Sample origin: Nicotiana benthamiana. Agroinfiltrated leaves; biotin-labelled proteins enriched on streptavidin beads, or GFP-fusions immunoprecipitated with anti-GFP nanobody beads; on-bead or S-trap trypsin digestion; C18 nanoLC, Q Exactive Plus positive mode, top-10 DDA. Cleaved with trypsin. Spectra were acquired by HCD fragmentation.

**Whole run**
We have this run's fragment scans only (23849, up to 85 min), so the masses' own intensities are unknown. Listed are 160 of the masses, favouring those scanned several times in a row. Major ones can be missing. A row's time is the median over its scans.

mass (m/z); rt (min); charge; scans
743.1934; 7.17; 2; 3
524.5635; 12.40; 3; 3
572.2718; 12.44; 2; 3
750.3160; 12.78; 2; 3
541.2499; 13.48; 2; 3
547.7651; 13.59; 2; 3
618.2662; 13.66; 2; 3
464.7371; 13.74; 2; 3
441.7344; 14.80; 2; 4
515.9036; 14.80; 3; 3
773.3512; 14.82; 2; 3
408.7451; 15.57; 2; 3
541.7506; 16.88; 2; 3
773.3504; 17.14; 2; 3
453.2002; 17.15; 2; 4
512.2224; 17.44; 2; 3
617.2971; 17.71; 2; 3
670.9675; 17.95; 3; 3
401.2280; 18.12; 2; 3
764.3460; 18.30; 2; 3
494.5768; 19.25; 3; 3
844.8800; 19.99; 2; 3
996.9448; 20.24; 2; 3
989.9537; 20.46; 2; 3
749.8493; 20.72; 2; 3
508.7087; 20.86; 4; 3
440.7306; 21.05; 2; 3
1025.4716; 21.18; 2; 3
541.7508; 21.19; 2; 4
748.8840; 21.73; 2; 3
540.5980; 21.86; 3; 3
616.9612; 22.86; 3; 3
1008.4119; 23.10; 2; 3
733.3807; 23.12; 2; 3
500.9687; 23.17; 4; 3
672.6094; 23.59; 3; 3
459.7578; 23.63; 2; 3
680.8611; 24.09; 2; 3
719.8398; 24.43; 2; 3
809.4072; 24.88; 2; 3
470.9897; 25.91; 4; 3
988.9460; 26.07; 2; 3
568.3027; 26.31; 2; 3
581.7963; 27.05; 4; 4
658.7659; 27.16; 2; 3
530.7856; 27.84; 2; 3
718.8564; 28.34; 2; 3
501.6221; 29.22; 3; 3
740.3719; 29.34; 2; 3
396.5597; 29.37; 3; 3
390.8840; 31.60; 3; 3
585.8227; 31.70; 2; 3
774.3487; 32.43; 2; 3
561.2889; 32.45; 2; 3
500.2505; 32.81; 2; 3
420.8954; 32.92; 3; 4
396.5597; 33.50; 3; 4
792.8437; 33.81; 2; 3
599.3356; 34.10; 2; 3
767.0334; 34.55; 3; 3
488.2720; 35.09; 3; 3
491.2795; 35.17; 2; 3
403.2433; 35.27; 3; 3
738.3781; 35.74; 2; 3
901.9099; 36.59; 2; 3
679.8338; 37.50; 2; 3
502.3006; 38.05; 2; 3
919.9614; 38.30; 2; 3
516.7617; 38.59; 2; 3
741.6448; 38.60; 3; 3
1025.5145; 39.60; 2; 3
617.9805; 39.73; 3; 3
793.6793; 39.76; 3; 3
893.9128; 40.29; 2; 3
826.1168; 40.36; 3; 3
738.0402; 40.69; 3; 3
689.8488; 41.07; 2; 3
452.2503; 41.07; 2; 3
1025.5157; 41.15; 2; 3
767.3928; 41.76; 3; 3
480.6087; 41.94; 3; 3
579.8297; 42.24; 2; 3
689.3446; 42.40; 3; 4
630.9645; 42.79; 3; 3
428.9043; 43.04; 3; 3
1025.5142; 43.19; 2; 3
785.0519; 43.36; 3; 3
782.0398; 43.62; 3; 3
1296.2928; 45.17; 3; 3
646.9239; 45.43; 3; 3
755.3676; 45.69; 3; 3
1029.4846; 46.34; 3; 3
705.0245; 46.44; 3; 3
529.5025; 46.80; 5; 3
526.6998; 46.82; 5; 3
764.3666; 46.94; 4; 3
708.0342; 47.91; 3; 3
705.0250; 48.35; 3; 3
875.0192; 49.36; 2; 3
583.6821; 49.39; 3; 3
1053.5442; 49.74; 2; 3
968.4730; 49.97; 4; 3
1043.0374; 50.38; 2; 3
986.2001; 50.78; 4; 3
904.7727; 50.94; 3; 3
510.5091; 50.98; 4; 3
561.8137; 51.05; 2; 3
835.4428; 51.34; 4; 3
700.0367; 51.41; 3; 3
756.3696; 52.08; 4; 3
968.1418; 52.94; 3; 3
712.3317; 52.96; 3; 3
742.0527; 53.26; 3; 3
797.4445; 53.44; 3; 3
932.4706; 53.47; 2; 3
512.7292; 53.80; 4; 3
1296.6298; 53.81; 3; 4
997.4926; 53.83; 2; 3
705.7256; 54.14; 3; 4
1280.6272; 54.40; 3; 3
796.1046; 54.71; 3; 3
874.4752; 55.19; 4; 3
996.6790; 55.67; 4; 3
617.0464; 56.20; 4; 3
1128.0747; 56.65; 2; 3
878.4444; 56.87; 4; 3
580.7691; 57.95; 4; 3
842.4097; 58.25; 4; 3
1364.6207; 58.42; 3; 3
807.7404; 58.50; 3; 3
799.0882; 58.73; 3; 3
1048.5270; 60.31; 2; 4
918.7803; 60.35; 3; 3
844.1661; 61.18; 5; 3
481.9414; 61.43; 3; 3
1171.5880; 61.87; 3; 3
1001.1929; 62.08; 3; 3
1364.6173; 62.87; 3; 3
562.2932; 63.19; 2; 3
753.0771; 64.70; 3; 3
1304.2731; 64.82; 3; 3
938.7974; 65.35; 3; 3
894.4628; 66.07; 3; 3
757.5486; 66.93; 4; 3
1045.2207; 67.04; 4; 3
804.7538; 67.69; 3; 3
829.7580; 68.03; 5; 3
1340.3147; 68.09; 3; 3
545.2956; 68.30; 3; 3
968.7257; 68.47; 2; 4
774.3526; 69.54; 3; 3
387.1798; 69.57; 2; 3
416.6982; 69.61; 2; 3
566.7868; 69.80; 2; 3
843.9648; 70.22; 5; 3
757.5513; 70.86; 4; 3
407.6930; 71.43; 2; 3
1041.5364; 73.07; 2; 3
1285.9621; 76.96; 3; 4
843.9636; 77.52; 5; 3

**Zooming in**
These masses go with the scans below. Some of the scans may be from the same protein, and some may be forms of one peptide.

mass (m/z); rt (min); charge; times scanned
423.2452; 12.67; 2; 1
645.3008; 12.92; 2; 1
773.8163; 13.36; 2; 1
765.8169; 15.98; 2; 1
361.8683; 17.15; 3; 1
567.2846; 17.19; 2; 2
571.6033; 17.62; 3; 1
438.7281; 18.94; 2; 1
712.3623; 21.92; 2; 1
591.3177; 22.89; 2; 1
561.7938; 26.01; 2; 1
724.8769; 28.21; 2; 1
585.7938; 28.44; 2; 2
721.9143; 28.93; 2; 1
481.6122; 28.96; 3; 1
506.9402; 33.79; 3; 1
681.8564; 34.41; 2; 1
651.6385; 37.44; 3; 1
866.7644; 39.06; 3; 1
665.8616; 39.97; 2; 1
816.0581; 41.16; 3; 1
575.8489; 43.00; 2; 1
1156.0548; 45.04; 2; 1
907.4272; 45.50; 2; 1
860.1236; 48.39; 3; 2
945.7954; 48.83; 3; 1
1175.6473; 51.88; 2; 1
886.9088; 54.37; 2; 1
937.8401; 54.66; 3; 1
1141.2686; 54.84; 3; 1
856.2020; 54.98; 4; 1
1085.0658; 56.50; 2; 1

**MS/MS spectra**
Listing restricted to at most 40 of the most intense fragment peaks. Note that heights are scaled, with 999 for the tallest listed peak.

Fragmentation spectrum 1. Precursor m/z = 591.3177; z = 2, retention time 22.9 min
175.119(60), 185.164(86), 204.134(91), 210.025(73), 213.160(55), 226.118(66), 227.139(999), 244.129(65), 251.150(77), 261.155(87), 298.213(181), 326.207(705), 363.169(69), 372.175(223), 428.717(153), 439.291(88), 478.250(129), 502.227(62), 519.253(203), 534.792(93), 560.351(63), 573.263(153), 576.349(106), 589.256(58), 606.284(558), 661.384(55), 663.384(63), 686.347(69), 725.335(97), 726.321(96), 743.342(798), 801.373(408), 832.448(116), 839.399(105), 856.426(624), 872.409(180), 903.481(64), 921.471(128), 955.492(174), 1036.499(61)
Possible identities:
- [Acetyl]-ALVLHSGSNNK (0.99)
From: Elongation factor 1-gamma 2-like isoform X2 (LOC104224913, A0A1U7W8J3, Nicotiana sylvestris)
Interpreted peaks:
y2+: 261.155
y5+: 519.253
y6+: 606.284
y7+: 743.342
y7++: 372.175
y8+: 856.426
y8++: 428.717
y9+: 955.492
y9++: 478.250
y10++: 534.792
b2+: 227.139
b3+: 326.207
b4+: 439.291
b5+: 576.349
b6+: 663.384
b9+: 921.471
y2-NH3+: 244.129
y5-NH3+: 502.227
y6-NH3+: 589.256
y7-H2O+: 725.335
y7-NH3+: 726.321
y7-H2O++: 363.169
y8-NH3+: 839.399
a3+: 298.213
internal-LV-CO: 185.164
internal-LV: 213.160
internal-LH: 251.150

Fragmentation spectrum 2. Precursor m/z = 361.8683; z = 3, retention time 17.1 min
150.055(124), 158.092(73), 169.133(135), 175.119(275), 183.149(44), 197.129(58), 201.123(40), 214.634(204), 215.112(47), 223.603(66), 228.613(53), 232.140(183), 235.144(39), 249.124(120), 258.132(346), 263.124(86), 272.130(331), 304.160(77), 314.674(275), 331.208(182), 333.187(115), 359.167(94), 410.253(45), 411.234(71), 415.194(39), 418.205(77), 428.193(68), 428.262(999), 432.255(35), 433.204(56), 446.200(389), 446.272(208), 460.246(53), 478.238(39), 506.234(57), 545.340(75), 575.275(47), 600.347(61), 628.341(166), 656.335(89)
Possible identities:
- SDRSPIPVGR (0.99)
From: glutamate synthase (ferredoxin) (LOC104241431, A0A1U7Y601, Nicotiana sylvestris)
Interpreted peaks:
y1+: 175.119
y2+: 232.140
y3+: 331.208
y4+: 428.262
y4++: 214.634
b3+: 359.167
b4+: 446.200
b4++: 223.603
b5++: 272.130
b6+: 656.335
y1-NH3+: 158.092
y2-NH3+: 215.112
y4-H2O+: 410.253
y4-NH3+: 411.234
b4-H2O+: 428.193
b5-H2O++: 263.124
a4+: 418.205
a6+: 628.341
internal-PV-CO: 169.133
internal-PV: 197.129

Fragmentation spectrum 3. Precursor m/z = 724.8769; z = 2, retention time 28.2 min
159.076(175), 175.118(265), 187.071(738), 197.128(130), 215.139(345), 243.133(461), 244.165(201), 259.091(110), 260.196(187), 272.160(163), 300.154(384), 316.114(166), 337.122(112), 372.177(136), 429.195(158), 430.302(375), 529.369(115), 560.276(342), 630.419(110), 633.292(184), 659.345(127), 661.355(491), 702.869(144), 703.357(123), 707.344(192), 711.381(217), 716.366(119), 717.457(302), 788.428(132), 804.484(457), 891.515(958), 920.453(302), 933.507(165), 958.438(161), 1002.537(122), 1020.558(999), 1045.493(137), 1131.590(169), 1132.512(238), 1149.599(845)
Possible identities:
- GEIEESSSTVGLLK (0.99)
From: Potassium transporter (LOC104239602, A0A1U7Y1C3, Nicotiana sylvestris)
Interpreted peaks:
y2+: 260.196
y4+: 430.302
y5+: 529.369
y6+: 630.419
y7+: 717.457
y8+: 804.484
y9+: 891.515
y10+: 1020.558
y11+: 1149.599
b2+: 187.071
b3+: 300.154
b4+: 429.195
y10-H2O+: 1002.537
y11-H2O+: 1131.590
a2+: 159.076
a3+: 272.160
precursor-NH3++: 716.366
internal-EI-CO: 215.139
internal-EI: 243.133
internal-EE: 259.091
internal-EIE: 372.177

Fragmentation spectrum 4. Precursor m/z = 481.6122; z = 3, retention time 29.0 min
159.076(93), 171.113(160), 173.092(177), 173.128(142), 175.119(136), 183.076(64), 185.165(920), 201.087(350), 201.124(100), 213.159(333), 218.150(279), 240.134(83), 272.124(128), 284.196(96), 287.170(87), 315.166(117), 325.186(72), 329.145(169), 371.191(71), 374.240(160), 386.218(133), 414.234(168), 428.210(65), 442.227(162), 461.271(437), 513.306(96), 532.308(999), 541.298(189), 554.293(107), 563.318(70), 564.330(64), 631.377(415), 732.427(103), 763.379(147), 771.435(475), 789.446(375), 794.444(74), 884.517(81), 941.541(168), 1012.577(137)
Possible identities:
- LVAEAGIGTVASGVAK (0.99)
From: glutamate synthase (ferredoxin) (LOC104241431, A0A1U7Y601, Nicotiana sylvestris)
Interpreted peaks:
y2+: 218.150
y4+: 374.240
y5+: 461.271
y6+: 532.308
y7+: 631.377
y8+: 732.427
y9+: 789.446
b2+: 213.159
b3+: 284.196
b6+: 541.298
y2-NH3+: 201.124
y9-H2O+: 771.435
y9-H2O++: 386.218
y10-H2O+: 884.517
y11-H2O+: 941.541
y12-H2O+: 1012.577
b9-H2O+: 794.444
a2+: 185.165
a6+: 513.306
internal-GT: 159.076
internal-VA: 171.113
internal-AE-CO: 173.092
internal-AE-H2O: 183.076
internal-AE: 201.087
internal-AEA: 272.124
internal-VASG: 315.166
internal-AEAG: 329.145
internal-VAEA: 371.191

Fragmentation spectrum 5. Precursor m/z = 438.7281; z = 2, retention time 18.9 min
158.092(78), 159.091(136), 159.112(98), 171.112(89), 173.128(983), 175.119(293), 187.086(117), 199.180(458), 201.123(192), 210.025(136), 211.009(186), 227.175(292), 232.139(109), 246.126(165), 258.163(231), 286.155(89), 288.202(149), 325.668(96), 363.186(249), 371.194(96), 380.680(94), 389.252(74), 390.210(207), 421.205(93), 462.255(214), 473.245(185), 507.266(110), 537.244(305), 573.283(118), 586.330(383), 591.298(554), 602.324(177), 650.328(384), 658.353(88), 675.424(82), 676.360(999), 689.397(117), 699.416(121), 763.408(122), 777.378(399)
Possible identities:
- VWEVSEK (0.98)
From: NADPH-protochlorophyllide oxidoreductase (LOC104224690, A0A1U7WK94, Nicotiana sylvestris)
Interpreted peaks:
y3+: 363.186
y4+: 462.255
y5+: 591.298
y6+: 777.378
b2+: 286.155
y5-H2O+: 573.283
y6-NH3++: 380.680
a2+: 258.163
imm(W): 159.091

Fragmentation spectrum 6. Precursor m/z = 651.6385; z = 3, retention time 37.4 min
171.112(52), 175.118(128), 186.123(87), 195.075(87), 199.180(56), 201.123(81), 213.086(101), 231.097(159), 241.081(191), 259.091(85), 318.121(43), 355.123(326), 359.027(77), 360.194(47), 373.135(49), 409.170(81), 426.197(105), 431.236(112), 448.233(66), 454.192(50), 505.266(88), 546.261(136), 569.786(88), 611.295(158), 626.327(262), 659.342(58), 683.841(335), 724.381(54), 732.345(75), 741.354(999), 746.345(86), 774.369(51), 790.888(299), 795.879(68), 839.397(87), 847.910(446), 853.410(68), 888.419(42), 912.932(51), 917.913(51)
Possible identities:
- EENVDDIERELYIC[Carbamidomethyl]R (0.99)
From: glutamate synthase (ferredoxin) (LOC104241431, A0A1U7Y601, Nicotiana sylvestris)
Interpreted peaks:
y1+: 175.118
y3+: 448.233
y4+: 611.295
y5+: 724.381
y7++: 505.266
y8++: 569.786
y9++: 626.327
y10++: 683.841
y11++: 741.354
y12++: 790.888
y13++: 847.910
b2+: 259.091
b3+: 373.135
y2-NH3+: 318.121
y11-H2O++: 732.345
y13-NH3++: 839.397
b2-H2O+: 241.081
b3-H2O+: 355.123
b4-H2O+: 454.192
a2+: 231.097

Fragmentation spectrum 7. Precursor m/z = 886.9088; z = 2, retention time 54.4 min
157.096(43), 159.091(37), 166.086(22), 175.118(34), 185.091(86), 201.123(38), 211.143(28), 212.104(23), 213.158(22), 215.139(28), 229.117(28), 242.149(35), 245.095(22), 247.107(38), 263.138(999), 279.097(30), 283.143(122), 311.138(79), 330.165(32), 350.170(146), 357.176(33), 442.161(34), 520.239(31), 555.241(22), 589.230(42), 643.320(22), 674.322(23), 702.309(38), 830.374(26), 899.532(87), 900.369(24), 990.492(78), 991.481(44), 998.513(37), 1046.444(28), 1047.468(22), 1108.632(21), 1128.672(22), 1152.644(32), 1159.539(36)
Possible identities:
- FYYDLQSELYTSPF (0.99)
From: glutamate synthase (ferredoxin) (LOC104241431, A0A1U7Y601, Nicotiana sylvestris)
Interpreted peaks:
y1+: 166.086
y2+: 263.138
y3+: 350.170
b2+: 311.138
b4+: 589.230
b5+: 702.309
b6+: 830.374
b8+: 1046.444
b7-NH3+: 900.369
a2+: 283.143
internal-SP-CO: 157.096
internal-SP: 185.091
internal-DL-CO: 201.123
internal-DL: 229.117
internal-LQ: 242.149
internal-YD: 279.097
internal-SEL: 330.165
internal-DLQ: 357.176
internal-YYD: 442.161
internal-YDLQ: 520.239
internal-YYDL: 555.241

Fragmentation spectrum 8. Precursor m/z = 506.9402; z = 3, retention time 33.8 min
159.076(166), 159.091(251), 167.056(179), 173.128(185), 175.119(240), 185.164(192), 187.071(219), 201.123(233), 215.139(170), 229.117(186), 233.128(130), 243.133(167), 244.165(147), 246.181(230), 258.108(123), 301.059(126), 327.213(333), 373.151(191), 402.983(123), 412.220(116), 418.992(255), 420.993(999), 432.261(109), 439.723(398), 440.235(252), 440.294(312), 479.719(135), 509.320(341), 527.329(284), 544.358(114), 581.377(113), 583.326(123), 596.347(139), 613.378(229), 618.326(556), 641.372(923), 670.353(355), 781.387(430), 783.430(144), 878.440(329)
Possible identities:
- RVALSNPYGEWVK (0.99)
From: glutamate synthase (ferredoxin) (LOC104241431, A0A1U7Y601, Nicotiana sylvestris)
Interpreted peaks:
y2+: 246.181
y3+: 432.261
y5+: 618.326
y6+: 781.387
y7+: 878.440
y7++: 439.723
b3+: 327.213
b4+: 440.294
b5+: 527.329
b6+: 641.372
b5-H2O+: 509.320
a6+: 613.378
internal-GE-CO: 159.076
internal-LS-CO: 173.128
internal-GE: 187.071
internal-LS: 201.123
internal-GEW: 373.151
internal-LSNP: 412.220
imm(W): 159.091

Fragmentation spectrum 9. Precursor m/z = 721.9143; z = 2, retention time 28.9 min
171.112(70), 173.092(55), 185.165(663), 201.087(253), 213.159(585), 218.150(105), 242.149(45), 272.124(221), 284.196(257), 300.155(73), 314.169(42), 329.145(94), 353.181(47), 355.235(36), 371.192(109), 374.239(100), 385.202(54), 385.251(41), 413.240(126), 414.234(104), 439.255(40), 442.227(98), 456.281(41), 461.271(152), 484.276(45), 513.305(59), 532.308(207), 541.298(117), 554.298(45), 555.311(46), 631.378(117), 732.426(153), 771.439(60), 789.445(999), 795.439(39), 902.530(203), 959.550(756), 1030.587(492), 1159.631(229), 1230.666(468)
Same neutral mass as scan 4, at another charge and at about the same time. Shared peaks include that scan's b6+, y2+, y4+, y5+, y6+, y7+, y8+ and y9+.
Possible identities:
- LVAEAGIGTVASGVAK (0.99)
From: glutamate synthase (ferredoxin) (LOC104241431, A0A1U7Y601, Nicotiana sylvestris)
Interpreted peaks:
y2+: 218.150
y4+: 374.239
y5+: 461.271
y6+: 532.308
y7+: 631.378
y8+: 732.426
y9+: 789.445
y10+: 902.530
y11+: 959.550
y12+: 1030.587
y13+: 1159.631
y14+: 1230.666
b2+: 213.159
b3+: 284.196
b4+: 413.240
b5+: 484.276
b6+: 541.298
y9-H2O+: 771.439
a2+: 185.165
a5+: 456.281
a6+: 513.305
internal-VA: 171.112
internal-AE-CO: 173.092
internal-AE: 201.087
internal-AGI: 242.149
internal-AEA: 272.124
internal-VAE: 300.155
internal-AEAG: 329.145
internal-VAEA: 371.192

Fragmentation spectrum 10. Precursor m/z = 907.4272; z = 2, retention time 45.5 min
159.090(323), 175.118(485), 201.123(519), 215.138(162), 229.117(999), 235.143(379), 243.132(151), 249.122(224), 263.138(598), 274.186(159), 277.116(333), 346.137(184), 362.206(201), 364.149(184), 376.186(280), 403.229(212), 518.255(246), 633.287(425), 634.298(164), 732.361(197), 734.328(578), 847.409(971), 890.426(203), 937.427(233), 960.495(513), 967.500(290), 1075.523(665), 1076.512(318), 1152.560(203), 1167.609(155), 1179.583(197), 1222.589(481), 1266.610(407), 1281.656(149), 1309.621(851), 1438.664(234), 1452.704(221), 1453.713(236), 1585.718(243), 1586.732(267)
Possible identities:
- VEFESFDILTDDEVR (0.99)
From: Monothiol glutaredoxin-S17 (LOC104221121, A0A1U7VZM4, Nicotiana sylvestris)
Interpreted peaks:
y1+: 175.118
y2+: 274.186
y3+: 403.229
y4+: 518.255
y5+: 633.287
y6+: 734.328
y7+: 847.409
y8+: 960.495
y9+: 1075.523
y10+: 1222.589
y11+: 1309.621
y12+: 1438.664
y13+: 1585.718
b2+: 229.117
b3+: 376.186
a2+: 201.123
internal-LT: 215.138
internal-EF-CO: 249.122
internal-EF: 277.116
internal-FES-H2O: 346.137
internal-FES: 364.149
y13+ 13C: 1586.732

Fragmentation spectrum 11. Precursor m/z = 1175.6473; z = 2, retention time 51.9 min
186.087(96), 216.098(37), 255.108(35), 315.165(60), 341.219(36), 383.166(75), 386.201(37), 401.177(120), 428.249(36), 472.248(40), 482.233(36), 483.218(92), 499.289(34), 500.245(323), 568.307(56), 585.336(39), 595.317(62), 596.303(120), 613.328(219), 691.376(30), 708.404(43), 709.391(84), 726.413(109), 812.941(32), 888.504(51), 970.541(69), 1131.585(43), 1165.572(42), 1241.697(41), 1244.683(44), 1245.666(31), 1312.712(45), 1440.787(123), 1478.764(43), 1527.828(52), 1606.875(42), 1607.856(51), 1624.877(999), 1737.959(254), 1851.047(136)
Possible identities:
- NASQVILPSPVLNEGELESLLK (0.90)
From: glutamate synthase (ferredoxin) (LOC104241431, A0A1U7Y601, Nicotiana sylvestris)
Interpreted peaks:
y8+: 888.504
y10+: 1131.585
y13+: 1440.787
y14+: 1527.828
y15+: 1624.877
y15++: 812.941
y16+: 1737.959
y17+: 1851.047
b2+: 186.087
b4+: 401.177
b5+: 500.245
b6+: 613.328
b7+: 726.413
y15-H2O+: 1606.875
y15-NH3+: 1607.856
b3-H2O+: 255.108
b4-H2O+: 383.166
b5-H2O+: 482.233
b5-NH3+: 483.218
b6-H2O+: 595.317
b6-NH3+: 596.303
b7-H2O+: 708.404
b7-NH3+: 709.391
a5+: 472.248
a6+: 585.336
internal-SQ: 216.098
internal-SQV: 315.165
internal-QVI: 341.219
internal-ASQV: 386.201
internal-SQVI: 428.249

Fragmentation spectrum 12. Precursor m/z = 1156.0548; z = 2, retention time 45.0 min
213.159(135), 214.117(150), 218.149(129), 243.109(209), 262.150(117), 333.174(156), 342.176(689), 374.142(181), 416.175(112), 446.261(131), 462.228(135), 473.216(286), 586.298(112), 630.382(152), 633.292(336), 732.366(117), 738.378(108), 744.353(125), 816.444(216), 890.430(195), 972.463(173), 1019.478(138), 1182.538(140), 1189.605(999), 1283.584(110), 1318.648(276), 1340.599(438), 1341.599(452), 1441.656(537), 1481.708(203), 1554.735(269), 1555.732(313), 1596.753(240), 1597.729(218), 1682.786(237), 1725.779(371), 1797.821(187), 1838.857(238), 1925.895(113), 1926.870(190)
Possible identities:
- VNQMIEDYEPFEGEALLDAK (0.90)
From: Elongation factor 1-gamma 2-like isoform X2 (LOC104224913, A0A1U7W8J3, Nicotiana sylvestris)
Interpreted peaks:
y2+: 218.149
y3+: 333.174
y4+: 446.261
y6+: 630.382
y8+: 816.444
y11+: 1189.605
y12+: 1318.648
y13+: 1481.708
y14+: 1596.753
y15+: 1725.779
y16+: 1838.857
b2+: 214.117
b3+: 342.176
b4+: 473.216
b5+: 586.298
internal-NQ: 243.109

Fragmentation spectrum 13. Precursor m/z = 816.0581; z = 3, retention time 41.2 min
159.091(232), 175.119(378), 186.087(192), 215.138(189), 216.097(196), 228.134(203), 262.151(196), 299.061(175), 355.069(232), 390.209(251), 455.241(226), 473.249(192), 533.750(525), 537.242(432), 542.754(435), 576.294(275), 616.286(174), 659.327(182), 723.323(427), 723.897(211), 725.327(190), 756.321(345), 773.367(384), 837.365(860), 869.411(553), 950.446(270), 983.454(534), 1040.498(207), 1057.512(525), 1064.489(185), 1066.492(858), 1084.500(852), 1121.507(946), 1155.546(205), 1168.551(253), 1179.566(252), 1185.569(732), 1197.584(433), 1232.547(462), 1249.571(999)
Possible identities:
- FLGHN[Deamidated]GEINTIQGNLNWM[Oxidation]QSR (0.90)
From: glutamate synthase (ferredoxin) (LOC104241431, A0A1U7Y601, Nicotiana sylvestris)
Interpreted peaks:
y1+: 175.119
y2+: 262.151
y3+: 390.209
y4+: 537.242
y5+: 723.323
y6+: 837.365
y7+: 950.446
y8+: 1064.489
y9+: 1121.507
y10+: 1249.571
b4+: 455.241
b7+: 756.321
b8+: 869.411
b9+: 983.454
b10+: 1084.500
b10++: 542.754
b11+: 1197.584
y5-CH4SO+: 659.327
y6-CH4SO+: 773.367
y9-CH4SO+: 1057.512
y10-CH4SO+: 1185.569
y10-NH3+: 1232.547
y10-H2O++: 616.286
b10-H2O+: 1066.492
b10-H2O++: 533.750
b11-H2O+: 1179.566
internal-QG: 186.087
internal-TI: 215.138
internal-NT: 216.097
internal-IN: 228.134
imm(W): 159.091

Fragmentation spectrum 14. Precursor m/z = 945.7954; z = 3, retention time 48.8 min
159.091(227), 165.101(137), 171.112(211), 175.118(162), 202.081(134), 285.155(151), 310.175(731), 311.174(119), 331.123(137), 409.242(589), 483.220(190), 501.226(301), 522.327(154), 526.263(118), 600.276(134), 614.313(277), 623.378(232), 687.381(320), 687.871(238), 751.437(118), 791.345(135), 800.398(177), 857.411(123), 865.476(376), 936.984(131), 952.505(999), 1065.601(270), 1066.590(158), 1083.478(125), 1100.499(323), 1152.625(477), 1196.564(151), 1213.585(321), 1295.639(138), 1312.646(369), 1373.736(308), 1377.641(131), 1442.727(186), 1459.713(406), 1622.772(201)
Possible identities:
- AVNSEIWGNELYFC[Carbamidomethyl]SLSNQTIVYK (0.99)
From: glutamate synthase (ferredoxin) (LOC104241431, A0A1U7Y601, Nicotiana sylvestris)
Interpreted peaks:
y2+: 310.175
y3+: 409.242
y4+: 522.327
y5+: 623.378
y6+: 751.437
y7+: 865.476
y8+: 952.505
y9+: 1065.601
y10+: 1152.625
y11+: 1312.646
y12+: 1459.713
y13+: 1622.772
b2+: 171.112
b3+: 285.155
b5+: 501.226
b6+: 614.313
b7+: 800.398
b8+: 857.411
b10+: 1100.499
b11+: 1213.585
y11-NH3+: 1295.639
b5-H2O+: 483.220
b10-NH3+: 1083.478
b11-NH3+: 1196.564
internal-NS: 202.081
internal-NSE: 331.123
imm(W): 159.091

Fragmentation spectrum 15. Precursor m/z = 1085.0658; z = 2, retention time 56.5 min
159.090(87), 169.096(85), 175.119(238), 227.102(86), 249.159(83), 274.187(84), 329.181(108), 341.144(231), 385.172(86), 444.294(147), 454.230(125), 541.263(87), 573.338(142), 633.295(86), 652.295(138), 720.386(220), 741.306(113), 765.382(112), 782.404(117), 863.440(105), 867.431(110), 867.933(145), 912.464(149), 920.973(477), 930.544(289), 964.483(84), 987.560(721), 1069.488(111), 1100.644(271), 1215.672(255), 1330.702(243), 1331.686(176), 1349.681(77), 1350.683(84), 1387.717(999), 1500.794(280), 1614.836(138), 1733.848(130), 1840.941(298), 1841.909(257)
Possible identities:
- AGLSPENLGDDLGPLFEAVVR (0.99)
From: Translation factor GUF1 homolog, chloroplastic (LOC104218790, A0A1U7VMT8, Nicotiana sylvestris)
Interpreted peaks:
y1+: 175.119
y2+: 274.187
y4+: 444.294
y5+: 573.338
y8+: 930.544
y9+: 987.560
y10+: 1100.644
y11+: 1215.672
y12+: 1330.702
y13+: 1387.717
y14+: 1500.794
y15+: 1614.836
y17+: 1840.941
y17++: 920.973
y18++: 964.483
b4+: 329.181
b8+: 782.404
b11+: 1069.488
y16-H2O++: 863.440
y17-NH3++: 912.464
b7-NH3+: 652.295
b8-NH3+: 765.382
internal-PE: 227.102
internal-PEN: 341.144
internal-PENL: 454.230

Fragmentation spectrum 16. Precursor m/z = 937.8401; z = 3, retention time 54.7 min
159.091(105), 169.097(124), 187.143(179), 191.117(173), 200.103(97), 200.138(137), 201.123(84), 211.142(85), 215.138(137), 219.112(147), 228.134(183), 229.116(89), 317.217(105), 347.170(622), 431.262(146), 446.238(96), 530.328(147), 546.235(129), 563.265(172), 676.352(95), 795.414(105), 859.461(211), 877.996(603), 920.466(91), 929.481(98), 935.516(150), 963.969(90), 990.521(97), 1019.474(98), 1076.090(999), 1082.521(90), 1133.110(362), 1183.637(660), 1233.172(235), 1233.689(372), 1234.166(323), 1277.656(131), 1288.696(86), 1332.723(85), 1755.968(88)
Possible identities:
- FAQVTNPAIDPLREGLVMSLEVNLGK (0.90)
From: glutamate synthase (ferredoxin) (LOC104241431, A0A1U7Y601, Nicotiana sylvestris)
Interpreted peaks:
y3+: 317.217
y4+: 431.262
y5+: 530.328
y9+: 990.521
y16++: 877.996
y17++: 935.516
y20++: 1076.090
y21++: 1133.110
y22++: 1183.637
y23++: 1233.172
y25++: 1332.723
b2+: 219.112
b3+: 347.170
b4+: 446.238
y24-NH3++: 1288.696
a2+: 191.117
internal-PA: 169.097
internal-AQ: 200.103
internal-QV-CO: 200.138
internal-VT: 201.123
internal-PL: 211.142
internal-QV: 228.134
internal-ID: 229.116

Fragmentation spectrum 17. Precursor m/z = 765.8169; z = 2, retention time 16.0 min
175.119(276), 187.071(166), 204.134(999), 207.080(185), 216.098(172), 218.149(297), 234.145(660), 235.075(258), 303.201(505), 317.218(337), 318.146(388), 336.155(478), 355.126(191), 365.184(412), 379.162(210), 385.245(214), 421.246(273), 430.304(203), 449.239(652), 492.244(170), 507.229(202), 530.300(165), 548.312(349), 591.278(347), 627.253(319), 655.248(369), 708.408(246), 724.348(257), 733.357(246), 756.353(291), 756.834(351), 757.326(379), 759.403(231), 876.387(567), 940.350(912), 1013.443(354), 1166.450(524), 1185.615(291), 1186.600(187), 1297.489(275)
Possible identities:
- [Gln->pyro-Glu]-QGGEYHGNNPEMSK (0.90)
From: glutamate synthase (ferredoxin) (LOC104241431, A0A1U7Y601, Nicotiana sylvestris)
Interpreted peaks:
y2+: 234.145
y3+: 365.184
y5+: 591.278
y8+: 876.387
y9+: 1013.443
y9++: 507.229
b4+: 355.126
b6+: 655.248
b9+: 940.350
b11+: 1166.450
b12+: 1297.489
a6+: 627.253

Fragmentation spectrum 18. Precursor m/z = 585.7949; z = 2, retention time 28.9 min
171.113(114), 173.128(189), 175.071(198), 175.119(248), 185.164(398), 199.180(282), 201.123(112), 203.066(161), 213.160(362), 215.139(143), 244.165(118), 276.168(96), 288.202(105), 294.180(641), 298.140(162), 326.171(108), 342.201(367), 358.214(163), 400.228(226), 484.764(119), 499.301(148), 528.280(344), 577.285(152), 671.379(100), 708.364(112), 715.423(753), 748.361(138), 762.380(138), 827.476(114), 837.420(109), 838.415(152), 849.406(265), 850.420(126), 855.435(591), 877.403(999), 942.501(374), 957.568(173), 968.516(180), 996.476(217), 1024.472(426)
Possible identities:
- DSIFREEFK (0.99)
From: Glucan endo-1,3-beta-glucosidase (SP41A, P23432, Nicotiana tabacum)
Interpreted peaks:
y2+: 294.180
y5+: 708.364
y6+: 855.435
y7+: 968.516
y7++: 484.764
y8++: 528.280
b2+: 203.066
b6+: 748.361
b7+: 877.403
b8+: 1024.472
y2-H2O+: 276.168
y6-H2O+: 837.420
y6-NH3+: 838.415
b3-H2O+: 298.140
a2+: 175.071
a7+: 849.406
a8+: 996.476
precursor-NH3++: 577.285
internal-SI-CO: 173.128
internal-SI: 201.123

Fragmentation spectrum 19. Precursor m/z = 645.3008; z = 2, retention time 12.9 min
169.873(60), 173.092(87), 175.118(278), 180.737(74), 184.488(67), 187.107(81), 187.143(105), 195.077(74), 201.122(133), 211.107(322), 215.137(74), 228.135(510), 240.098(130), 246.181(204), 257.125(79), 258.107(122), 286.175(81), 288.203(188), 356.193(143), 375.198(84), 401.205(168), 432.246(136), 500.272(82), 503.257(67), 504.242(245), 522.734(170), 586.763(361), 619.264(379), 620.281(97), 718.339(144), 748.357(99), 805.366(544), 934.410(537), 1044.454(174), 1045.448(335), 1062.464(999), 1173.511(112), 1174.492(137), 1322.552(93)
Possible identities:
- VQQESVDEAER (0.99)
From: Dedicator of cytokinesis protein 7 isoform X1 (LOC104223519, A0A1U7WGA9, Nicotiana sylvestris)
Interpreted peaks:
y1+: 175.118
y3+: 375.198
y4+: 504.242
y5+: 619.264
y6+: 718.339
y7+: 805.366
y8+: 934.410
y9+: 1062.464
b2+: 228.135
b3+: 356.193
y9-H2O+: 1044.454
y9-NH3+: 1045.448
y9-H2O++: 522.734
y10-NH3+: 1173.511
y10-H2O++: 586.763
b2-NH3+: 211.107
internal-SV: 187.107
internal-QE-H2O: 240.098
internal-QQ: 257.125
internal-QE: 258.107

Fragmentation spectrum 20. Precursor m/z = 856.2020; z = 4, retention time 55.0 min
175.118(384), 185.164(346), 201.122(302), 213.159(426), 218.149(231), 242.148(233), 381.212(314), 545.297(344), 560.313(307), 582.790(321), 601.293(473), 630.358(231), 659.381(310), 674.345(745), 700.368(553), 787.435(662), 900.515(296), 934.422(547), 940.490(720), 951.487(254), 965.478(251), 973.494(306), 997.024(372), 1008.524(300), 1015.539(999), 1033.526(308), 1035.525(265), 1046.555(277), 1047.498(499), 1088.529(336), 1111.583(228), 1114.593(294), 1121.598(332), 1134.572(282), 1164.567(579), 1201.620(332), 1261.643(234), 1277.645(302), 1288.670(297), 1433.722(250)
Possible identities:
- VISNIFNNEGLEVLGWRPVPVDSSVVGYYAK (0.90)
From: glutamate synthase (ferredoxin) (LOC104241431, A0A1U7Y601, Nicotiana sylvestris)
Interpreted peaks:
y2+: 218.149
y3+: 381.212
y5+: 601.293
y6+: 700.368
y9+: 973.494
y17++: 940.490
y18++: 997.024
y19++: 1046.555
b2+: 213.159
b10+: 1088.529
b11+: 1201.620
y2-NH3+: 201.122
a2+: 185.164
Likely interfering peptide: IQVEHPVTEMISSVDLIEEQIR, 3+, precursor 855.78. Ions: y1+ 175.118, b2+ 242.148, y4+ 545.297, y5+ 674.345, y7+ 900.515, y8+ 1015.539, b9+ 1033.526, b10+ 1164.567, b11+ 1277.645, y11+ 1288.670

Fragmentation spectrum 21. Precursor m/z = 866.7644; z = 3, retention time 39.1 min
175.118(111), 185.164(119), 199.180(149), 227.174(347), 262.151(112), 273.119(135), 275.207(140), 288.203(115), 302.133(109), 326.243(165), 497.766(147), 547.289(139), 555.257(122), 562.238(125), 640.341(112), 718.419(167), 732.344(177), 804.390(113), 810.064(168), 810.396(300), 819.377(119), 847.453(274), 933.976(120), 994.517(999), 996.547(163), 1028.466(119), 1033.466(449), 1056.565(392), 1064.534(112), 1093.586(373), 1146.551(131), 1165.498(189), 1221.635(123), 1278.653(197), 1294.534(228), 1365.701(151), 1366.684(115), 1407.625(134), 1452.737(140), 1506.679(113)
Possible identities:
- LGPGM[Oxidation]M[Oxidation]ISVDLSSGQVFENTEVKK (0.98)
From: glutamate synthase (ferredoxin) (LOC104241431, A0A1U7Y601, Nicotiana sylvestris)
Interpreted peaks:
y2+: 275.207
y6+: 718.419
y7+: 847.453
y8+: 994.517
y8++: 497.766
y9+: 1093.586
y9++: 547.289
y10+: 1221.635
y11+: 1278.653
y12+: 1365.701
y13+: 1452.737
y17++: 933.976
y22+++: 810.064
b7+: 732.344
b8+: 819.377
b10+: 1033.466
b11+: 1146.551
b6-CH4SO+: 555.257
internal-SGQ: 273.119
internal-SVD: 302.133
internal-PGM[Oxidation]M[Oxidation]I: 562.238
y22+++ 13C: 810.396

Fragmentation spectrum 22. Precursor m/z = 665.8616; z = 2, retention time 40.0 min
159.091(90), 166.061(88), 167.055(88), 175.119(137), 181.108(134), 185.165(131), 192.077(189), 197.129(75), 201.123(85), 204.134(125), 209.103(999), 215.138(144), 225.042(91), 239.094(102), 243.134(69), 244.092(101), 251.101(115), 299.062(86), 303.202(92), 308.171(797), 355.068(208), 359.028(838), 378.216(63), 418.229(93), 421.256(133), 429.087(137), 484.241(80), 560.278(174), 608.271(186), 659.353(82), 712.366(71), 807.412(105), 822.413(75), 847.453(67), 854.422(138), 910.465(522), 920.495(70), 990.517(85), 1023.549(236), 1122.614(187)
Possible identities:
- AHVLPTFFDVGK (0.99)
From: glutamate synthase (ferredoxin) (LOC104241431, A0A1U7Y601, Nicotiana sylvestris)
Interpreted peaks:
y2+: 204.134
y3+: 303.202
y4+: 418.229
y6+: 712.366
y8+: 910.465
y9+: 1023.549
y10+: 1122.614
b2+: 209.103
b3+: 308.171
b4+: 421.256
a2+: 181.108
internal-PTFFD: 608.271

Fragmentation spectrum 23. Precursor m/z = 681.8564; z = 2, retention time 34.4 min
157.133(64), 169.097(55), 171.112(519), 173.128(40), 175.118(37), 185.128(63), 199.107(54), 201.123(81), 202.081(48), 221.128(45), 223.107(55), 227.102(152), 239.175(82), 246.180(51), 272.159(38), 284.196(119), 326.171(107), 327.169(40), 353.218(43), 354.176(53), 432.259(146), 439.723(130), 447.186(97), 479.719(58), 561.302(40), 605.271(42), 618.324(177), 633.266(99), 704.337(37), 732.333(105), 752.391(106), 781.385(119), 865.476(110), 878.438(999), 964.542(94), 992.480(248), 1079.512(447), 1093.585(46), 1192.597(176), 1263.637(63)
Against scan 8, the neutral mass is about 156.10 Da lighter. Shared peaks include that scan's y2+, y3+, y5+, y6+, y7+ and y7++. Shifted by that mass: scan 8's b3+ to 171.112 (b2+ here), b4+ to 284.196 (b3+ here).
Possible identities:
- VALSNPYGEWVK (0.99)
From: glutamate synthase (ferredoxin) (LOC104241431, A0A1U7Y601, Nicotiana sylvestris)
Interpreted peaks:
y2+: 246.180
y3+: 432.259
y4+: 561.302
y5+: 618.324
y6+: 781.385
y7+: 878.438
y7++: 439.723
y8+: 992.480
y9+: 1079.512
y10+: 1192.597
y11+: 1263.637
b2+: 171.112
b3+: 284.196
b4-H2O+: 353.218
internal-AL-CO: 157.133
internal-LS-CO: 173.128
internal-AL: 185.128
internal-LS: 201.123
internal-SN: 202.081
internal-ALS: 272.159
internal-PYGE: 447.186
internal-PYGEW: 633.266
internal-PYGEWV: 732.333
Likely interfering peptide: VAPEVIAEYTIR, 2+, precursor 680.88. Ions: y1+ 175.118, y6+ 752.391, y7+ 865.476, y8+ 964.542, y9+ 1093.585

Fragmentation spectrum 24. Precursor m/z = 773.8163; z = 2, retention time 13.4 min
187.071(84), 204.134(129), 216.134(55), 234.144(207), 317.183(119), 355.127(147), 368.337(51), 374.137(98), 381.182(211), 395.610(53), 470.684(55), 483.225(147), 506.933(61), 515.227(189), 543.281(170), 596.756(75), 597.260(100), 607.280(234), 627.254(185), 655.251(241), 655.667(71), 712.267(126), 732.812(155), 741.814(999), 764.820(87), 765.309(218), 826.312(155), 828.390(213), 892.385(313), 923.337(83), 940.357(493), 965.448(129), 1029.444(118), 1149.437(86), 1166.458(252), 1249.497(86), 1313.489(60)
Against scan 17, this peptide measures about 16.00 Da heavier. The peaks in common include scan 17's b4+, b6+, b9+, b11+ and y2+. Shifted by that mass: that scan's b12+ to 1313.489, y3+ to 381.182, y5+ to 607.280, y8+ to 892.385, y9+ to 1029.444.
Possible identities:
- [Gln->pyro-Glu]-QGGEYHGNNPEM[Oxidation]SK (0.99)
From: glutamate synthase (ferredoxin) (LOC104241431, A0A1U7Y601, Nicotiana sylvestris)
Interpreted peaks:
y2+: 234.144
y3+: 381.182
y5+: 607.280
y8+: 892.385
y9+: 1029.444
y9++: 515.227
y10++: 596.756
b4+: 355.127
b6+: 655.251
b7+: 712.267
b8+: 826.312
b9+: 940.357
b9++: 470.684
b11+: 1166.458
b12+: 1313.489
y2-H2O+: 216.134
y3-CH4SO+: 317.183
y5-CH4SO+: 543.281
y8-CH4SO+: 828.390
y9-CH4SO+: 965.448
y9-CH4SO++: 483.225
b9-NH3+: 923.337
b11-NH3+: 1149.437
b12-CH4SO+: 1249.497
a6+: 627.254
precursor-CH4SO++: 741.814
precursor-H2O++: 764.820
precursor-NH3++: 765.309
internal-GE: 187.071
internal-PEM[Oxidation]: 374.137
y10++ 13C: 597.260

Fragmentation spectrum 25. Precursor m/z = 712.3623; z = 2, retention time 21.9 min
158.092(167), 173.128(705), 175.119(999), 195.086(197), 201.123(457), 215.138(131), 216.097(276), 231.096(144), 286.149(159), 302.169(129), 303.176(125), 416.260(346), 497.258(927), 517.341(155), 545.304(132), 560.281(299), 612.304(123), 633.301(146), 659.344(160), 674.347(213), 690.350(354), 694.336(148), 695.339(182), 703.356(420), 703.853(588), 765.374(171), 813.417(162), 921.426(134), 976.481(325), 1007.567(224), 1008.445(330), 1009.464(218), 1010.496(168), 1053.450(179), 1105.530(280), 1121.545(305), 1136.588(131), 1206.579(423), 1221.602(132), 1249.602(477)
Possible identities:
- SLTEYREEIQR (0.99)
From: GTP diphosphokinase (LOC104242241, A0A1U7XXE4, Nicotiana sylvestris)
Interpreted peaks:
y1+: 175.119
y2+: 303.176
y3+: 416.260
y4+: 545.304
y5+: 674.347
y7++: 497.258
y9++: 612.304
b2+: 201.123
b3+: 302.169
b9+: 1121.545
b10+: 1249.602
y1-NH3+: 158.092
y2-NH3+: 286.149
y6-NH3+: 813.417
y7-NH3+: 976.481
y8-NH3+: 1105.530
y9-NH3+: 1206.579
a2+: 173.128
a10+: 1221.602
precursor-H2O++: 703.356
precursor-NH3++: 703.853
internal-LT: 215.138
internal-TE: 231.096

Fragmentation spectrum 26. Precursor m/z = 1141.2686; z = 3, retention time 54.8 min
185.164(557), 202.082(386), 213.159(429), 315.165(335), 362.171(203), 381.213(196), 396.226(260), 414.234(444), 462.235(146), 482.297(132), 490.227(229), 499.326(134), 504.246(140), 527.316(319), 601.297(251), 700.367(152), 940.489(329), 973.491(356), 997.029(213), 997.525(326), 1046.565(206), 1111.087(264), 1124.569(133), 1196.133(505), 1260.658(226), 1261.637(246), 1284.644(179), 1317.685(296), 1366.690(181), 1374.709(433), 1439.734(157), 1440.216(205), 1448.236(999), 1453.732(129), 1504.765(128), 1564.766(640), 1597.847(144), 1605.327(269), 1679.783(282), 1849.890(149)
The same neutral mass as scan 20, at another charge and at about the same time. Recurring here: scan 20's b2+, y3+, y5+, y6+, y9+, y17++, y18++ and y19++.
Possible identities:
- VISNIFNNEGLEVLGWRPVPVDSSVVGYYAK (0.99)
From: glutamate synthase (ferredoxin) (LOC104241431, A0A1U7Y601, Nicotiana sylvestris)
Interpreted peaks:
y3+: 381.213
y5+: 601.297
y6+: 700.367
y9+: 973.491
y12+: 1284.644
y17++: 940.489
y18++: 997.029
y19++: 1046.565
y20++: 1111.087
y22++: 1196.133
y23++: 1260.658
y24++: 1317.685
y25++: 1374.709
y26++: 1448.236
y27++: 1504.765
y29++: 1605.327
b2+: 213.159
b4+: 414.234
b5+: 527.316
b27++: 1439.734
y13-NH3+: 1366.690
b4-H2O+: 396.226
a2+: 185.164
a5+: 499.326
internal-SN: 202.082
internal-ISN: 315.165
internal-SNIF: 462.235
y18++ 13C: 997.525

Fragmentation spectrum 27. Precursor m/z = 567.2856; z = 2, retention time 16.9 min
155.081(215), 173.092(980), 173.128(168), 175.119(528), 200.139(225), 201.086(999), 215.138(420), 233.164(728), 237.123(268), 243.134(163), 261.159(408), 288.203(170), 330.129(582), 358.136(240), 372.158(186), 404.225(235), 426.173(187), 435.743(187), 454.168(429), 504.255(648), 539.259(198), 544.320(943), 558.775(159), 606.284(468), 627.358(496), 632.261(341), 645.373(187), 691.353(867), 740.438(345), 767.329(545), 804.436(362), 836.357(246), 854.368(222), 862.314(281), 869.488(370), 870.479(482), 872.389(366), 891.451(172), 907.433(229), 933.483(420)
Possible identities:
- AEEIM[Oxidation]GQAIR (0.99)
From: Probable voltage-gated potassium channel subunit beta (LOC104244223, A0A1U7Y7I4, Nicotiana sylvestris)
Interpreted peaks:
y1+: 175.119
y2+: 288.203
y5+: 544.320
y6+: 691.353
y7+: 804.436
y8+: 933.483
b2+: 201.086
b3+: 330.129
y6-CH4SO+: 627.358
y7-CH4SO+: 740.438
y8-CH4SO+: 869.488
a2+: 173.092
precursor-NH3++: 558.775

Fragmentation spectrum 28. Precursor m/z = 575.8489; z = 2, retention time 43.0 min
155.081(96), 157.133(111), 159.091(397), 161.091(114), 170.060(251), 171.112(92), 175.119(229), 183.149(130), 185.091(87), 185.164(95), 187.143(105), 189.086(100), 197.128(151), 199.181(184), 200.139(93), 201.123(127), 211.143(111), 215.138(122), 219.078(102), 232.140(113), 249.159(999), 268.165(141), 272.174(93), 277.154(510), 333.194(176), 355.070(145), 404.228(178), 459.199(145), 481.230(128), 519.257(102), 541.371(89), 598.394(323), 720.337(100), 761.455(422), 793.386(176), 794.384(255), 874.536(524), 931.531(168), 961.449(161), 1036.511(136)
Possible identities:
- YLLYGPLLAK (0.90)
From: Protein ECERIFERUM 3-like (LOC104217750, A0A1U7VVD4, Nicotiana sylvestris)
Interpreted peaks:
y5+: 541.371
y6+: 598.394
y7+: 761.455
y8+: 874.536
b2+: 277.154
y2-H2O+: 200.139
y2-NH3+: 201.123
a2+: 249.159
internal-GPL: 268.165

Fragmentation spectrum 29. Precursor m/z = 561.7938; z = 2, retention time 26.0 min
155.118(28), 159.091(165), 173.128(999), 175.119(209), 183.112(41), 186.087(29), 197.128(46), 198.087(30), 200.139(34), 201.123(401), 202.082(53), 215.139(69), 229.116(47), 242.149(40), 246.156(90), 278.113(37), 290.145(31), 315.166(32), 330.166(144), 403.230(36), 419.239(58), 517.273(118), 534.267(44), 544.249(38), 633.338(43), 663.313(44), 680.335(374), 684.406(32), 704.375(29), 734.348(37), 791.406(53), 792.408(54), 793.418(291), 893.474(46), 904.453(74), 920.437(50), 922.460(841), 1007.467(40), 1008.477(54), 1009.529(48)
Possible identities:
- TVEIYNIDR (0.99)
From: glutamate synthase (ferredoxin) (LOC104241431, A0A1U7Y601, Nicotiana sylvestris)
Interpreted peaks:
y1+: 175.119
y2+: 290.145
y3+: 403.230
y4+: 517.273
y5+: 680.335
y6+: 793.418
y7+: 922.460
b2+: 201.123
b3+: 330.166
y5-NH3+: 663.313
y7-H2O+: 904.453
b2-H2O+: 183.112
a2+: 173.128
internal-VE: 229.116
internal-YN: 278.113
Likely interfering peptide: LSESAVDFPR, 2+, precursor 560.78. Ions: y3+ 419.239, y4+ 534.267, y5+ 633.338, y6+ 704.375, y7+ 791.406

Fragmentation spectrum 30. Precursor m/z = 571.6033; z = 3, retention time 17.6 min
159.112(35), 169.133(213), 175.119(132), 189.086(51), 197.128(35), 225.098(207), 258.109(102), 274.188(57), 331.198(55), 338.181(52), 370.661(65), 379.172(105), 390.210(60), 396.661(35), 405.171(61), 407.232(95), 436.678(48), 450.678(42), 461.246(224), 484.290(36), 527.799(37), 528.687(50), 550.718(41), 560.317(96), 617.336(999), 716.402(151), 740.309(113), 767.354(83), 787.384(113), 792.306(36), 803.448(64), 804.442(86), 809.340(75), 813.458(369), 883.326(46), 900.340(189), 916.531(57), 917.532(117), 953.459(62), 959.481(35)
Possible identities:
- IC[Carbamidomethyl]HTNNC[Carbamidomethyl]PVGVASQR (0.99)
From: glutamate synthase (ferredoxin) (LOC104241431, A0A1U7Y601, Nicotiana sylvestris)
Interpreted peaks:
y1+: 175.119
y3+: 390.210
y4+: 461.246
y5+: 560.317
y6+: 617.336
y7+: 716.402
y8+: 813.458
y8++: 407.232
b6+: 740.309
b6++: 370.661
b7+: 900.340
b7++: 450.678
b7-NH3+: 883.326
internal-PV-CO: 169.133
internal-PV: 197.128

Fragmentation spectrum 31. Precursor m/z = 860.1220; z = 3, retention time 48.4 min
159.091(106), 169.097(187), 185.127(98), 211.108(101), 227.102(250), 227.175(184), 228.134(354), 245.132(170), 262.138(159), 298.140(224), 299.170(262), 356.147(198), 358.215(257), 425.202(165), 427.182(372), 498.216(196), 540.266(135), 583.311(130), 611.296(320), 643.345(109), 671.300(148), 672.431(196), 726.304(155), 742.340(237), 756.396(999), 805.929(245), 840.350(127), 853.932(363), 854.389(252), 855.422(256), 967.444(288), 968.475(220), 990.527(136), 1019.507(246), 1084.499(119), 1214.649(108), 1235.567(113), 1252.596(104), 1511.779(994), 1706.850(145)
Possible identities:
- APEEALMILVPEAYQNHPTLTIK (0.99)
From: glutamate synthase (ferredoxin) (LOC104241431, A0A1U7Y601, Nicotiana sylvestris)
Interpreted peaks:
y6+: 672.431
y10+: 1214.649
y11++: 643.345
y13+: 1511.779
y13++: 756.396
y14++: 805.929
b2+: 169.097
b3+: 298.140
b4+: 427.182
b5+: 498.216
b6+: 611.296
b7+: 742.340
b8+: 855.422
a6+: 583.311
internal-AL: 185.127
internal-PE: 227.102
internal-IL: 227.175
internal-LM: 245.132
internal-PEE: 356.147
internal-LMI: 358.215
internal-PEEAL: 540.266
internal-PEEALM: 671.300

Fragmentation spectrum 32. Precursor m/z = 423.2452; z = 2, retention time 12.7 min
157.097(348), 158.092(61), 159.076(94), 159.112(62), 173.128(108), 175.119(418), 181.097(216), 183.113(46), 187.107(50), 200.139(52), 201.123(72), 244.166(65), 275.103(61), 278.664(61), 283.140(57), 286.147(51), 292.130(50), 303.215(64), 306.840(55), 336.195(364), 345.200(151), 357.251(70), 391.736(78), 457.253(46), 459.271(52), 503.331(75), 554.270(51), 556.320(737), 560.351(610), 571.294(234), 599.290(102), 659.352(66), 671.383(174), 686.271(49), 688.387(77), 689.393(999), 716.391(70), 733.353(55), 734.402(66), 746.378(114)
Possible identities:
- GVEGSLKR (0.99)
From: glutamate synthase (ferredoxin) (LOC104241431, A0A1U7Y601, Nicotiana sylvestris)
Interpreted peaks:
y1+: 175.119
y2+: 303.215
y4+: 503.331
y5+: 560.351
y6+: 689.393
y6++: 345.200
b2+: 157.097
y1-NH3+: 158.092
internal-SL-CO: 173.128
internal-SL-H2O: 183.113
internal-SL: 201.123

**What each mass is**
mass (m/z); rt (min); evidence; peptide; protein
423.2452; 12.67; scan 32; GVEGSLKR; glutamate synthase (ferredoxin) (A0A1U7Y601)
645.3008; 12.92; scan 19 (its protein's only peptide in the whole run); VQQESVDEAER; Dedicator of cytokinesis protein 7 isoform X1 (A0A1U7WGA9) (rests on one peptide)
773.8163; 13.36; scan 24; [Gln->pyro-Glu]-QGGEYHGNNPEM[Oxidation]SK; glutamate synthase (ferredoxin) (A0A1U7Y601)
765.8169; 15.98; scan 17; [Gln->pyro-Glu]-QGGEYHGNNPEMSK; glutamate synthase (ferredoxin) (A0A1U7Y601)
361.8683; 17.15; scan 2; SDRSPIPVGR; glutamate synthase (ferredoxin) (A0A1U7Y601)
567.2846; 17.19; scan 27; AEEIM[Oxidation]GQAIR; Probable voltage-gated potassium channel subunit beta (A0A1U7Y7I4)
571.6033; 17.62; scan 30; IC[Carbamidomethyl]HTNNC[Carbamidomethyl]PVGVASQR; glutamate synthase (ferredoxin) (A0A1U7Y601)
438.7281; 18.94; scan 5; VWEVSEK; NADPH-protochlorophyllide oxidoreductase (A0A1U7WK94)
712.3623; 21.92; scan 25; SLTEYREEIQR; GTP diphosphokinase (A0A1U7XXE4)
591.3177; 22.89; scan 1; [Acetyl]-ALVLHSGSNNK; Elongation factor 1-gamma 2-like isoform X2 (A0A1U7W8J3)
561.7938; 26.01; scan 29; TVEIYNIDR; glutamate synthase (ferredoxin) (A0A1U7Y601)
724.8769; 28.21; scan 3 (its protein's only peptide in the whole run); GEIEESSSTVGLLK; Potassium transporter (A0A1U7Y1C3) (rests on one peptide)
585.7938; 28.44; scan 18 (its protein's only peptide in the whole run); DSIFREEFK; SP41A (rests on one peptide)
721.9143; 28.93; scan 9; LVAEAGIGTVASGVAK; glutamate synthase (ferredoxin) (A0A1U7Y601)
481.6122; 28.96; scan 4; LVAEAGIGTVASGVAK; glutamate synthase (ferredoxin) (A0A1U7Y601)
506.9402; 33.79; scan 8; RVALSNPYGEWVK; glutamate synthase (ferredoxin) (A0A1U7Y601)
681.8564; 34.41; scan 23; VALSNPYGEWVK; glutamate synthase (ferredoxin) (A0A1U7Y601)
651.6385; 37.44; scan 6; EENVDDIERELYIC[Carbamidomethyl]R; glutamate synthase (ferredoxin) (A0A1U7Y601)
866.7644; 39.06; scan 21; LGPGM[Oxidation]M[Oxidation]ISVDLSSGQVFENTEVKK; glutamate synthase (ferredoxin) (A0A1U7Y601)
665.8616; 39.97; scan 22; AHVLPTFFDVGK; glutamate synthase (ferredoxin) (A0A1U7Y601)
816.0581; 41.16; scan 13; FLGHN[Deamidated]GEINTIQGNLNWM[Oxidation]QSR; glutamate synthase (ferredoxin) (A0A1U7Y601)
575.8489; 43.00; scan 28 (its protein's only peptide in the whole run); YLLYGPLLAK; Protein ECERIFERUM 3-like (A0A1U7VVD4) (rests on one peptide)
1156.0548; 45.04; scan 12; VNQMIEDYEPFEGEALLDAK; Elongation factor 1-gamma 2-like isoform X2 (A0A1U7W8J3)
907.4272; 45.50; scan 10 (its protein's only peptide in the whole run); VEFESFDILTDDEVR; Monothiol glutaredoxin-S17 (A0A1U7VZM4) (rests on one peptide)
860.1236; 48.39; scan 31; APEEALMILVPEAYQNHPTLTIK; glutamate synthase (ferredoxin) (A0A1U7Y601)
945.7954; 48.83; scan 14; AVNSEIWGNELYFC[Carbamidomethyl]SLSNQTIVYK; glutamate synthase (ferredoxin) (A0A1U7Y601)
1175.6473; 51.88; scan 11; NASQVILPSPVLNEGELESLLK; glutamate synthase (ferredoxin) (A0A1U7Y601)
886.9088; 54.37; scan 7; FYYDLQSELYTSPF; glutamate synthase (ferredoxin) (A0A1U7Y601)
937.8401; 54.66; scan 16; FAQVTNPAIDPLREGLVMSLEVNLGK; glutamate synthase (ferredoxin) (A0A1U7Y601)
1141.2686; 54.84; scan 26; VISNIFNNEGLEVLGWRPVPVDSSVVGYYAK; glutamate synthase (ferredoxin) (A0A1U7Y601)
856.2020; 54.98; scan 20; VISNIFNNEGLEVLGWRPVPVDSSVVGYYAK; glutamate synthase (ferredoxin) (A0A1U7Y601)
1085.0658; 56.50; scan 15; AGLSPENLGDDLGPLFEAVVR; Translation factor GUF1 homolog, chloroplastic (A0A1U7VMT8)

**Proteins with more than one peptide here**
- Scans 1 and 12: 2 peptides of Elongation factor 1-gamma 2-like isoform X2 (LOC104224913, A0A1U7W8J3, Nicotiana sylvestris). These scans cover residues 2-12 and 395-414 of its 417 residues.
- Scans 2, 4, 6, 7, 8, 9, 11, 13, 14, 16, 17, 20, 21, 22, 23, 24, 26, 29, 30, 31 and 32: 18 peptides of glutamate synthase (ferredoxin) (LOC104241431, A0A1U7Y601, Nicotiana sylvestris). These scans cover residues 195-225, 241-255, 261-284, 295-308, 331-351, 394-416, 492-528, 606-631, 642-663, 669-688, 899-912, 949-958, 1133-1148, 1240-1254 and 1368-1376 of its 1625 residues.